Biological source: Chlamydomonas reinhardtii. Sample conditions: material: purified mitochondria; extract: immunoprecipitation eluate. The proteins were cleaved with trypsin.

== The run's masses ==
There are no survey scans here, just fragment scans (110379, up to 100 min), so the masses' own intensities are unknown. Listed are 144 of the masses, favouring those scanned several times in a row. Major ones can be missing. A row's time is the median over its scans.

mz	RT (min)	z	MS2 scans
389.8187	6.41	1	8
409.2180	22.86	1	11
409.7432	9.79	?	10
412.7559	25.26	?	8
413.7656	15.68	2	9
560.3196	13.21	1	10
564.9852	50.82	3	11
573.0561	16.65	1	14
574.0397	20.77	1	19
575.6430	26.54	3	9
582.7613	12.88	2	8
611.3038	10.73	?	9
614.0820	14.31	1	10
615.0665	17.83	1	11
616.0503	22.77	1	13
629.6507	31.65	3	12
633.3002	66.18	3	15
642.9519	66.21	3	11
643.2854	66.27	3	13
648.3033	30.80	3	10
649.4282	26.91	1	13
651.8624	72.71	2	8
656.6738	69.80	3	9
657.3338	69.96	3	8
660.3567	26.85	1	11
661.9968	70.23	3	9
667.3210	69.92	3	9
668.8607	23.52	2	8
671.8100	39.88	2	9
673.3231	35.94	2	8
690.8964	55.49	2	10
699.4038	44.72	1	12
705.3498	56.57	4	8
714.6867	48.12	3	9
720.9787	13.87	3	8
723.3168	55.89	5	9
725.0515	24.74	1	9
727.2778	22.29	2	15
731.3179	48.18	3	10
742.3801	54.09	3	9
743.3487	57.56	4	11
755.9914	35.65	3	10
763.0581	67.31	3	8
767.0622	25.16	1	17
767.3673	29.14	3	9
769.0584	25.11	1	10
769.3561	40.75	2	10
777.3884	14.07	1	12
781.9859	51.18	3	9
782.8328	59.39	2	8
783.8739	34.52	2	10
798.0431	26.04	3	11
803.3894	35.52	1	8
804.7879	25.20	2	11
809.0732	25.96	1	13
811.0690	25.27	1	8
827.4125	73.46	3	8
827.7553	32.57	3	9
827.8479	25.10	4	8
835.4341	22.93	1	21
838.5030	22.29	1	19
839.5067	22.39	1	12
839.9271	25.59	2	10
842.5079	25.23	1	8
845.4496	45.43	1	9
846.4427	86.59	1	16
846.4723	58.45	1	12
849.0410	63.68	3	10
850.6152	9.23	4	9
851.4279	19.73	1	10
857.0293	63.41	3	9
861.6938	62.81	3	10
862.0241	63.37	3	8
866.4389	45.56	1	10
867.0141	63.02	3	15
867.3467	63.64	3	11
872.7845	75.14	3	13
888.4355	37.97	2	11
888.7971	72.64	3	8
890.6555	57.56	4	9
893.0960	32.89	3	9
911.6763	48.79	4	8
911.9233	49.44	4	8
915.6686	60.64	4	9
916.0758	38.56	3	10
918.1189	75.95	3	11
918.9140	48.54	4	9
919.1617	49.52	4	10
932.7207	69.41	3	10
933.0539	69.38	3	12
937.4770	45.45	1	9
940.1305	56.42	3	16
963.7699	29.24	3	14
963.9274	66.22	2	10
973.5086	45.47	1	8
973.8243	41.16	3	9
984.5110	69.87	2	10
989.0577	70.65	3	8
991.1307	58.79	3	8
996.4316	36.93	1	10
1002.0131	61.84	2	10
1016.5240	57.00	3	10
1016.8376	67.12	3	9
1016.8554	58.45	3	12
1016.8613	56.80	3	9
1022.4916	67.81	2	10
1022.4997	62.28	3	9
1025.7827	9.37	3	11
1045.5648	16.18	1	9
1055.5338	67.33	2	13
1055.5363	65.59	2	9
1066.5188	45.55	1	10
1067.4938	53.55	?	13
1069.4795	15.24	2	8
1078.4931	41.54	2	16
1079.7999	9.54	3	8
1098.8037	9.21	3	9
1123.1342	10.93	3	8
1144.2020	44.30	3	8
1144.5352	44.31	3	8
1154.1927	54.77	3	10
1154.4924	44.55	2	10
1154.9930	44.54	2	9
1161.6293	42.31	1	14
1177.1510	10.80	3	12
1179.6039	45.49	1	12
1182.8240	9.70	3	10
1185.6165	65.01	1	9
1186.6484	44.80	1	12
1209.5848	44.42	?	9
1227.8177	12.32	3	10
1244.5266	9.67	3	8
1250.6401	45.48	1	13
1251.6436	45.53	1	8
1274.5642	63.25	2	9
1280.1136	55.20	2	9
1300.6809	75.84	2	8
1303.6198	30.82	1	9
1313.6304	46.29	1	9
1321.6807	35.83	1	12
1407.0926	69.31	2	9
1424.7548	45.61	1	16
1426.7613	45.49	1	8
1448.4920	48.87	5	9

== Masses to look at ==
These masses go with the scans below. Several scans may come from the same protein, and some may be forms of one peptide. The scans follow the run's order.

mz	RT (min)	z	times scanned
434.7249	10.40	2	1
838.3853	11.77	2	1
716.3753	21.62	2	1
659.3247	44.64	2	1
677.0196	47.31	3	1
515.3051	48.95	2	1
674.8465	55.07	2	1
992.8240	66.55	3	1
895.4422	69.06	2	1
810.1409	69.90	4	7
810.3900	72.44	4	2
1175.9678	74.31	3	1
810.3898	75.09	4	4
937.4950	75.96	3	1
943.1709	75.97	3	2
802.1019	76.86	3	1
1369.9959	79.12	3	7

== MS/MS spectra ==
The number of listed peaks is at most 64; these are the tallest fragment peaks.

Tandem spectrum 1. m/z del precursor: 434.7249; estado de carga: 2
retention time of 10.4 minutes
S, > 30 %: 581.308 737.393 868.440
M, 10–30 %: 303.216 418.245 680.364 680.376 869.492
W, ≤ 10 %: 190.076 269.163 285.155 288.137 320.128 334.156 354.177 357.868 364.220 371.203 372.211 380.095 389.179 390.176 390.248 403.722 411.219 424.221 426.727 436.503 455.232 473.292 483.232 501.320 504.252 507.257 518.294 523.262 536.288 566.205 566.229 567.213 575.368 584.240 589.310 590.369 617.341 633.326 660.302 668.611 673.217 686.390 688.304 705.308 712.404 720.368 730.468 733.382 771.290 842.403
Identified fragments:
* 303.22 = y2
* 418.25 = y3
* 581.31 = y4
* 680.38 = y5
* 737.39 = y6
* 288.14 = b3
* 566.23 = b5
* 720.37 = y6-NH3
* 868.44 = parent
Call: MGVYDKR
Confidence: confident, 99%
Protein: Malate dehydrogenase, mitochondrial (Q42686)

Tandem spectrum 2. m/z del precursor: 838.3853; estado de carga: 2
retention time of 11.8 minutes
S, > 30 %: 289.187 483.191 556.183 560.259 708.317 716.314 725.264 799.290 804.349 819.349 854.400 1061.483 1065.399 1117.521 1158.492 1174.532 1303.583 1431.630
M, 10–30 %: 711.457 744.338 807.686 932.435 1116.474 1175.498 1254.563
Identified fragments:
* 289.19 = y3
* 932.44 = y9
* 1117.52 = y11
* 1174.53 = y12
* 1303.58 = y13
* 1431.63 = y14
* 716.31 = y14^2+
* 744.34 = b7
* 1116.47 = b10
Call: LMQEGGQQEDEAAAAK
Confidence: fairly confident, 90%
Protein: Glyoxysomal processing protease, glyoxysomal (CHLRE_12g548200v5, A0A2K3D6D8)

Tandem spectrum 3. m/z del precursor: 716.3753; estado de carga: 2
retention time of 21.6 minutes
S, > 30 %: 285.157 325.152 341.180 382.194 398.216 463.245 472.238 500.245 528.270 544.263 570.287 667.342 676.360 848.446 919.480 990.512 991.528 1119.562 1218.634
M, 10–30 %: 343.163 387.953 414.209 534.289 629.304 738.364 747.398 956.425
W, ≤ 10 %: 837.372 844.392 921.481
Identified fragments:
* 463.25 = y5
* 534.29 = y6
* 676.36 = y8
* 747.40 = y9
* 848.45 = y10
* 919.48 = y11
* 990.51 = y12
* 1119.56 = y13
* 1218.63 = y14
* 667.34 = b8-H2O
* 738.36 = b9-H2O
* 285.16 = int. AAAA
Call: AAAVEAATAAAASSAAK
Confidence: confident, 99%
Protein: Uncharacterized protein (CHLRE_16g650700v5, A0A2K3CST5)

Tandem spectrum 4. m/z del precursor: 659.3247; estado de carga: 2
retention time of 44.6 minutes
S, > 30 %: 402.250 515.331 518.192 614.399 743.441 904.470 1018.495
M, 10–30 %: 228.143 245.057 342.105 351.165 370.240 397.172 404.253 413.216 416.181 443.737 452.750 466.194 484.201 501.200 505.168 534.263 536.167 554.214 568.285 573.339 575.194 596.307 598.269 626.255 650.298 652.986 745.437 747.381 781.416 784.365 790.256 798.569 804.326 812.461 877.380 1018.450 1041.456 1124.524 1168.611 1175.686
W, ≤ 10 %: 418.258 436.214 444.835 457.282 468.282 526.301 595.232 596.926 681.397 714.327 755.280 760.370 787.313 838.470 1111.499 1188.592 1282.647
Identified fragments:
* 402.25 = y3
* 515.33 = y4
* 614.40 = y5
* 743.44 = y6
* 1018.50 = y8
* 1188.59 = y10
* 397.17 = b4-H2O
* 518.19 = int. IDC(+57.02)E
Call: EGIDC(+57.02)EVINLR
Confidence: confident, 99%
Protein: Pyruvate dehydrogenase E1 component subunit beta (CHLRE_16g677026v5, A8JBC6)

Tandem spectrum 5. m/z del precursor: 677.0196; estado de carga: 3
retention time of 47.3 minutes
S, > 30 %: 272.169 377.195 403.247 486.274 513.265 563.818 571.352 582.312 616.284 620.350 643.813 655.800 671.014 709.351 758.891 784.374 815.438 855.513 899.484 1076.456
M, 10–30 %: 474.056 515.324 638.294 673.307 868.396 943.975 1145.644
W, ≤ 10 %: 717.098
Identified fragments:
* 515.32 = y4
* 758.89 = y13^2+
* 815.44 = y14^2+
* 943.98 = y16^2+
* 513.27 = b5
* 643.81 = b12^2+
* 671.01 = parent-H2O^3+
Call: AAEQLAKEGIDC(+57.02)EVINLR
Confidence: fairly confident, 90%
Protein: Pyruvate dehydrogenase E1 component subunit beta (CHLRE_16g677026v5, A8JBC6)

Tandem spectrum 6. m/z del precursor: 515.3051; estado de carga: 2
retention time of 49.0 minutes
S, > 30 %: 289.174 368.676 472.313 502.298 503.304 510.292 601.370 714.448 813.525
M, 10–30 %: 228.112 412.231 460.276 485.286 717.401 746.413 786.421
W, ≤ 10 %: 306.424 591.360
Identified fragments:
* 502.30 = y4
* 601.37 = y5
* 714.45 = y6
* 813.53 = y7
* 510.29 = b5-H2O
Call: ESVLVLDVR
Confidence: fairly confident, 90%
Protein: Rhodanese domain-containing protein (CHLRE_05g247400v5, A0A2K3DS64)

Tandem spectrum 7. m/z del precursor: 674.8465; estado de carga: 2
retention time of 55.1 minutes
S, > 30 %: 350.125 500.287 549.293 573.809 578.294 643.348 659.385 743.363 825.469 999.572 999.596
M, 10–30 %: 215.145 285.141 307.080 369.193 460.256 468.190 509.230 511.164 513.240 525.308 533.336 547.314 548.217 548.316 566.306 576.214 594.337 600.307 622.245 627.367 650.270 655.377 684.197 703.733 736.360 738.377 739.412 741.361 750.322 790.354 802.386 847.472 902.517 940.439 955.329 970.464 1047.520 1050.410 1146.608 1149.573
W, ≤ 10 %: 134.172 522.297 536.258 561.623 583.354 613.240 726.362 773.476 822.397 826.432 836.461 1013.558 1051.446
Identified fragments:
* 547.31 = y5
* 773.48 = y7
* 902.52 = y8
* 999.57 = y9
* 500.29 = y9^2+
* 1146.61 = y10
* 573.81 = y10^2+
* 350.13 = b3
* 576.21 = b5
* 802.39 = b7
* 548.22 = a5
Call: AMM(+15.99)PELLASIEK
Confidence: fairly confident, 90%
Protein: Malate dehydrogenase, mitochondrial (Q42686)

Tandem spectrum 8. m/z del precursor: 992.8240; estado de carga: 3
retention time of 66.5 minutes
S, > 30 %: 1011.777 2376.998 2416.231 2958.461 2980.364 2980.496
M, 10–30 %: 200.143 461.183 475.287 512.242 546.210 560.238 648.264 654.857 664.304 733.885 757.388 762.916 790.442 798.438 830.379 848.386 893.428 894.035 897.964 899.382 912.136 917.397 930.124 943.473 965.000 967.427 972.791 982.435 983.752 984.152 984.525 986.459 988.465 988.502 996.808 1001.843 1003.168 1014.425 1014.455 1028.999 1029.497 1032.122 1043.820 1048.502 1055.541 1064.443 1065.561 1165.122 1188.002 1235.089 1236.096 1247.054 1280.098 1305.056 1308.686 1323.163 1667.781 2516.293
Identified fragments:
* 475.29 = y4
* 798.44 = y7
* 984.53 = y9
* 1055.54 = y10
* 1308.69 = y13
* 654.86 = y13^2+
* 733.89 = y15^2+
* 965.00 = y19^2+
* 1165.12 = y23^2+
* 2416.23 = y24
* 648.26 = b6
* 848.39 = b8
* 1048.50 = b10
* 830.38 = b8-H2O
* 917.40 = b9-H2O
Call: MN(+0.98)SQVSSLSLYDIAGTPGVAADVSHINTK
Confidence: tentative, 60%
Lower-ranked matches: MNSQ(+0.98)VSSLSLYDIAGTPGVAADVSHINTK (doubtful, 5%); anything else (doubtful, 35%)
The peaks do not settle the modification site.
Protein: Malate dehydrogenase, mitochondrial (Q42686), if the peptide is right

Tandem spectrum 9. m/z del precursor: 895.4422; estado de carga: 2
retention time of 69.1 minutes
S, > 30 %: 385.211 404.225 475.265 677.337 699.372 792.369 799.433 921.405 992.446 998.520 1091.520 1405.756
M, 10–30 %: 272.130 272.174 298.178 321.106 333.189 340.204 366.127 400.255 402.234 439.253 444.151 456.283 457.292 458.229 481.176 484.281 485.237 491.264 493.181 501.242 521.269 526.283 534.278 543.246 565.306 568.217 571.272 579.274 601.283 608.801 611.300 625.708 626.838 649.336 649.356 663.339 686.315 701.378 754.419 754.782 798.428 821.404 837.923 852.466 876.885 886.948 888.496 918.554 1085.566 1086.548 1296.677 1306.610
Identified fragments:
* 333.19 = y3
* 404.23 = y4
* 475.27 = y5
* 677.34 = y7
* 792.37 = y8
* 921.41 = y9
* 992.45 = y10
* 1091.52 = y11
* 1306.61 = y13
* 385.21 = b4
* 484.28 = b5
* 699.37 = b7
* 798.43 = b8
* 998.52 = b10
* 458.23 = y5-NH3
* 601.28 = y12-H2O^2+
* 456.28 = a5
Call: EAALVSQVAEDMAAAASR
Confidence: confident, 99%
Protein: Acyl-coenzyme A oxidase (CHLRE_16g687350v5, A0A2K3CUM5)

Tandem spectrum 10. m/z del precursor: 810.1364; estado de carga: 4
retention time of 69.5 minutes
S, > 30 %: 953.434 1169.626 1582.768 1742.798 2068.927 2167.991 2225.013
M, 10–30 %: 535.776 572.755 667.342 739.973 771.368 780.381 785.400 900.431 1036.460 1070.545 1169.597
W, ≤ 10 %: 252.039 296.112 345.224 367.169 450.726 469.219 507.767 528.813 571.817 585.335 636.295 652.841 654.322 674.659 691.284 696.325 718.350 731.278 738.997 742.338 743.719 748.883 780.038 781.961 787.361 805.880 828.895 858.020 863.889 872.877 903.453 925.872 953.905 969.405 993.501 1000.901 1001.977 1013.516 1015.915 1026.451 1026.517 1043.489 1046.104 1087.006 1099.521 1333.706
Identified fragments: no ion series assigned
Call: no peptide assigned

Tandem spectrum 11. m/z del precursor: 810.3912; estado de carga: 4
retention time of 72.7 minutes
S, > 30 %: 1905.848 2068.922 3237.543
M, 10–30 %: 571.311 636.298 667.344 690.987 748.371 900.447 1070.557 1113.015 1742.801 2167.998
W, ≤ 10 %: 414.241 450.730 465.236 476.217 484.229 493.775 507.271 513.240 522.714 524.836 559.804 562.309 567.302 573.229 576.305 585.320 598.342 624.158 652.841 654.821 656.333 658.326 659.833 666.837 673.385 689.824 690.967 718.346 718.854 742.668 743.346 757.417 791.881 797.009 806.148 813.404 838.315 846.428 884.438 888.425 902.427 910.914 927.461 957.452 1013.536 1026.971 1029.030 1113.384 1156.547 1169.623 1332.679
Identified fragments:
* 667.34 = y7
* 927.46 = y9
* 900.45 = b8
* 450.73 = b8^2+
* 659.83 = b12^2+
* 3237.54 = parent
Call: ISRVEAEDVGVYYC(+57.02)AN(+0.98)LQELPYTFGGGTK via the M+1 peak
Confidence: doubtful, 30%
Lower-ranked matches: ISRVEAEDVGVYYC(+57.02)AN(+0.98)LQ(+0.98)ELPYTFGGGTK (doubtful, 15%); ISRVEAEDVGVYYC(+57.02)ANLQ(+0.98)ELPYTFGGGTK via the M+1 peak (doubtful, 10%); anything else (tentative, 45%)
Deamidation and a 13C precursor both add about 1 Da.

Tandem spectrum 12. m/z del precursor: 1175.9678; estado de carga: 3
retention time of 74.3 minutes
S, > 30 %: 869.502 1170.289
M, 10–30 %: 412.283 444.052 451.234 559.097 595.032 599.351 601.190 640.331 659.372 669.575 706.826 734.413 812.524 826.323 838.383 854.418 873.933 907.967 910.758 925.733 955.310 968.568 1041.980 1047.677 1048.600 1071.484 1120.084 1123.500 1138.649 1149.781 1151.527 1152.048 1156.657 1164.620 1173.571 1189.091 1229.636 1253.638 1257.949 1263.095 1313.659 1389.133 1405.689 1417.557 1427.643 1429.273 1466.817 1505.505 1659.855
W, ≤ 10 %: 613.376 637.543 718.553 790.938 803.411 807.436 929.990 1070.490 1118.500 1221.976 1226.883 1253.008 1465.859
Identified fragments:
* 659.37 = y6
* 869.50 = y8
* 968.57 = y9
* 1156.66 = y11
* 1466.82 = y14
* 790.94 = y15^2+
* 599.35 = b6
* 1405.69 = b14
* 929.99 = b18^2+
* 1138.65 = y11-H2O
* 1120.08 = b22-NH3^2+
* 1170.29 = parent-NH3^3+
Call: DLVTAVGQHC(+57.02)PGAVLNIISNPVNSTVPIAAEQLK
Confidence: fairly confident, 90%
Protein: Malate dehydrogenase, mitochondrial (Q42686)

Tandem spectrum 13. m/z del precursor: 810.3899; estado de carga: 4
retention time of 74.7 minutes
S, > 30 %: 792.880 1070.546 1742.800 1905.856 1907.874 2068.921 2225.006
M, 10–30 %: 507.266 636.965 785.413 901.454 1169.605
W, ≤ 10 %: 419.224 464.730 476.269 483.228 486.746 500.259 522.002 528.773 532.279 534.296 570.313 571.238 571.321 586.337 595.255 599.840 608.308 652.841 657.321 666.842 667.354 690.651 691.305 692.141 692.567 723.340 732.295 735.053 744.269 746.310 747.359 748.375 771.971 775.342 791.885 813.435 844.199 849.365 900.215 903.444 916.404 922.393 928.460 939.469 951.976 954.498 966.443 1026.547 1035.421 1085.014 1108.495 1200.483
Identified fragments:
* 419.22 = y5
* 667.35 = y7
* 1169.61 = y11
* 785.41 = b7
* 500.26 = b9^2+
* 528.77 = b10^2+
Call: ISRVEAEDVGVYYC(+57.02)AN(+0.98)LQELPYTFGGGTK via the M+1 peak
Confidence: doubtful, 30%
Lower-ranked matches: ISRVEAEDVGVYYC(+57.02)ANLQ(+0.98)ELPYTFGGGTK via the M+1 peak (doubtful, 5%); ISRVEAEDVGVYYC(+57.02)AN(+0.98)LQ(+0.98)ELPYTFGGGTK (doubtful, 5%); anything else (tentative, 60%)
Deamidation and a 13C precursor both add about 1 Da.

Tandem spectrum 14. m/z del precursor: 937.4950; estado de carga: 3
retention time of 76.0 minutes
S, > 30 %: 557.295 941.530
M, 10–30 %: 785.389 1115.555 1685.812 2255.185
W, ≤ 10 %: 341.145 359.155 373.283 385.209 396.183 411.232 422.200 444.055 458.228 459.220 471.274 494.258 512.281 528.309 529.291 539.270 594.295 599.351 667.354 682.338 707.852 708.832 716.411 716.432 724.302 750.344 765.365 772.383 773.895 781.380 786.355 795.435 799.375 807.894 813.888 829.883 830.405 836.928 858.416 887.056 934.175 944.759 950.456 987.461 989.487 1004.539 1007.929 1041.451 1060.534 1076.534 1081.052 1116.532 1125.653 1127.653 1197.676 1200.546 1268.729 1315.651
Identified fragments:
* 373.28 = y3
* 716.41 = y6
* 941.53 = y8
* 471.27 = y8^2+
* 1125.65 = y10
* 458.23 = b5
* 557.30 = b6
* 785.39 = b8
* 1116.53 = b11
* 1685.81 = b17
* 1004.54 = y19-H2O^2+
* 359.16 = int. TGAE
* 385.21 = int. LEAA
* 682.34 = int. PQIDDI
Call: VTGAEVPMPYAANLEAAALPQIDDIIK
Confidence: fairly confident, 90%
Protein: Pyruvate dehydrogenase E1 component subunit beta (CHLRE_16g677026v5, A8JBC6)

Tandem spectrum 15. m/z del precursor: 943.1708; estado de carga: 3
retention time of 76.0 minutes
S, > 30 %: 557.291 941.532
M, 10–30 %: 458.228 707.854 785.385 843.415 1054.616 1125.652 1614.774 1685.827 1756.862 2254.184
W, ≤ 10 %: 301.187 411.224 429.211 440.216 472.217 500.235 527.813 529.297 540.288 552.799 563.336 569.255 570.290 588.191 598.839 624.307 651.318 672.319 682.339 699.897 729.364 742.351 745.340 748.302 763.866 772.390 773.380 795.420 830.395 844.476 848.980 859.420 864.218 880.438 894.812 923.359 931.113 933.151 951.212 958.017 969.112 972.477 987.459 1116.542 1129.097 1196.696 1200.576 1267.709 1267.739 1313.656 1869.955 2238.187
Identified fragments:
* 844.48 = y7
* 941.53 = y8
* 1054.62 = y9
* 527.81 = y9^2+
* 1125.65 = y10
* 563.34 = y10^2+
* 1196.70 = y11
* 598.84 = y11^2+
* 1267.74 = y12
* 1313.66 = y25^2+
* 458.23 = b5
* 557.29 = b6
* 785.39 = b8
* 440.22 = b5-H2O
* 880.44 = b9-H2O
* 529.30 = a6
* 569.26 = int. PQIDD
* 682.34 = int. PQIDDI
Call: VTGAEVPMP(+15.99)YAANLEAAALPQIDDIIK via the M+1 peak
Confidence: leaning, 70%
Lower-ranked matches: VTGAEVPM(+15.99)PYAANLEAAALPQIDDIIK via the M+1 peak (doubtful, 15%); anything else (doubtful, 15%)
The peaks do not settle the modification site.
Protein: Pyruvate dehydrogenase E1 component subunit beta (CHLRE_16g677026v5, A8JBC6)

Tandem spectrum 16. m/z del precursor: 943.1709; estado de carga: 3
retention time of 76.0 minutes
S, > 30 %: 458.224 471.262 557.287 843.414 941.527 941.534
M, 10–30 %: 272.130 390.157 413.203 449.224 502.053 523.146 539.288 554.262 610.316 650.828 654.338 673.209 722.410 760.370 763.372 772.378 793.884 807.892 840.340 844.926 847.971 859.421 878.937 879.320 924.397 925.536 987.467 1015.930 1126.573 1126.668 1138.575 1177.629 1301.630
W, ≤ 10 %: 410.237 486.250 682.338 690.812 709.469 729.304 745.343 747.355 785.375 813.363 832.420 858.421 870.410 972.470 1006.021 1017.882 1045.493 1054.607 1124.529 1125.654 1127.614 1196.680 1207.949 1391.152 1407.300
Identified fragments:
* 941.53 = y8
* 471.26 = y8^2+
* 1054.61 = y9
* 1125.65 = y10
* 1196.68 = y11
* 847.97 = y16^2+
* 458.22 = b5
* 557.29 = b6
* 654.34 = b7
* 785.38 = b8
* 1126.57 = y21-H2O^2+
* 539.29 = b6-H2O
* 410.24 = int. ALPQ
* 682.34 = int. PQIDDI
Call: VTGAEVPMP(+15.99)YAANLEAAALPQIDDIIK via the M+1 peak
Confidence: leaning, 65%
Lower-ranked matches: VTGAEVPM(+15.99)PYAANLEAAALPQIDDIIK via the M+1 peak (doubtful, 15%); anything else (doubtful, 20%)
The peaks do not settle the modification site.
Protein: Pyruvate dehydrogenase E1 component subunit beta (CHLRE_16g677026v5, A8JBC6), if the peptide is right

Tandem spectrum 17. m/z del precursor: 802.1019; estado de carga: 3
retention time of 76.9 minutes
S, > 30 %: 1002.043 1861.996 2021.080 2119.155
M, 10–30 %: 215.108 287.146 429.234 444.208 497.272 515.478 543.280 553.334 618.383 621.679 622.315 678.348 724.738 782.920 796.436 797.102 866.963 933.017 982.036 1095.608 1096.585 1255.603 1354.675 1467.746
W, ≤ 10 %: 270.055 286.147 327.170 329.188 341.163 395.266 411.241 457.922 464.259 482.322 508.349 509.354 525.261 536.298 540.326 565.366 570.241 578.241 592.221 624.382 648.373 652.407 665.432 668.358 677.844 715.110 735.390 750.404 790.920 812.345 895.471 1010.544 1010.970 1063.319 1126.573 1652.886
Identified fragments:
* 464.26 = y4
* 648.37 = y6
* 1126.57 = y10
* 1255.60 = y11
* 1354.68 = y12
* 677.84 = y12^2+
* 1467.75 = y13
* 790.92 = y14^2+
* 1862.00 = y17
* 982.04 = y18^2+
* 1010.54 = y19^2+
* 2119.16 = y20
* 1095.61 = y21^2+
* 543.28 = b6
* 497.27 = y9-H2O^2+
* 1002.04 = y19-NH3^2+
* 525.26 = b6-H2O
* 622.32 = b7-H2O
* 735.39 = b8-H2O
* 796.44 = parent-NH3^3+
* 395.27 = int. PLAL
* 508.35 = int. PLALL
Call: DVAVGTPLALLVEDPEHLAAFAR
Confidence: confident, 99%
Protein: Dihydrolipoamide acetyltransferase component of pyruvate dehydrogenase complex (DLA3p, A8HYH4)

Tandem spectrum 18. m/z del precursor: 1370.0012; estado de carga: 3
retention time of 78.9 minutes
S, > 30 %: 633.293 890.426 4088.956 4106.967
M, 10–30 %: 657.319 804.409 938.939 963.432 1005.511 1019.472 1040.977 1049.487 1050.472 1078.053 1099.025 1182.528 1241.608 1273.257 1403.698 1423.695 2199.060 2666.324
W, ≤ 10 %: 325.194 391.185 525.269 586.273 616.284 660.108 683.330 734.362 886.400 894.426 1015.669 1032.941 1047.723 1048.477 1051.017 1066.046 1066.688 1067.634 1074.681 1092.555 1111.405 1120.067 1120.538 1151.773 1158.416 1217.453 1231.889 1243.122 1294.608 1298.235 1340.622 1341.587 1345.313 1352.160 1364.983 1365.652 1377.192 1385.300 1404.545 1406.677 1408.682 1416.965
Identified fragments: no ion series assigned
Call: not identified

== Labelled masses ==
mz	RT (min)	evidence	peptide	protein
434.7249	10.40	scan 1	MGVYDKR	Malate dehydrogenase, mitochondrial (Q42686)
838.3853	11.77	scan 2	LMQEGGQQEDEAAAAK	Glyoxysomal processing protease, glyoxysomal (A0A2K3D6D8)
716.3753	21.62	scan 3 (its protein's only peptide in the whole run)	AAAVEAATAAAASSAAK	Uncharacterized protein (A0A2K3CST5) (rests on one peptide)
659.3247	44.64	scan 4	EGIDC(+57.02)EVINLR	Pyruvate dehydrogenase E1 component subunit beta (A8JBC6)
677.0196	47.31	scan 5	AAEQLAKEGIDC(+57.02)EVINLR	Pyruvate dehydrogenase E1 component subunit beta (A8JBC6)
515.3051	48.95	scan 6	ESVLVLDVR	Rhodanese domain-containing protein (A0A2K3DS64)
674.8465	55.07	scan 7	AMM(+15.99)PELLASIEK	Malate dehydrogenase, mitochondrial (Q42686)
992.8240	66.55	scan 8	MN(+0.98)SQVSSLSLYDIAGTPGVAADVSHINTK (uncertain)	Malate dehydrogenase, mitochondrial (Q42686), if the peptide is right
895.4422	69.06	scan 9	EAALVSQVAEDMAAAASR	Acyl-coenzyme A oxidase (A0A2K3CUM5)
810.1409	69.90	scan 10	unknown	-
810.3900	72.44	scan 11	ISRVEAEDVGVYYC(+57.02)AN(+0.98)LQELPYTFGGGTK via the M+1 peak (only a guess)	-
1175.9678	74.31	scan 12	DLVTAVGQHC(+57.02)PGAVLNIISNPVNSTVPIAAEQLK	Malate dehydrogenase, mitochondrial (Q42686)
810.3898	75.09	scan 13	ISRVEAEDVGVYYC(+57.02)AN(+0.98)LQELPYTFGGGTK via the M+1 peak (only a guess)	-
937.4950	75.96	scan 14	VTGAEVPMPYAANLEAAALPQIDDIIK	Pyruvate dehydrogenase E1 component subunit beta (A8JBC6)
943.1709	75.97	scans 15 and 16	VTGAEVPMP(+15.99)YAANLEAAALPQIDDIIK via the M+1 peak (site uncertain)	Pyruvate dehydrogenase E1 component subunit beta (A8JBC6)
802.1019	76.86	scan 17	DVAVGTPLALLVEDPEHLAAFAR	DLA3p
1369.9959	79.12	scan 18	unknown	-

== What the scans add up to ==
- Scans 1, 7 and 12: 3 peptides of Malate dehydrogenase, mitochondrial (Q42686). These scans cover residues 160-193, 195-201 and 354-365 of its 373 residues. Scan 8 may belong here too.
- Scans 4, 5, 14 and 15: 3 peptides of Pyruvate dehydrogenase E1 component subunit beta (CHLRE_16g677026v5, A8JBC6). These scans cover residues 249-266 and 321-347 of its 353 residues. Scan 16 may belong here too.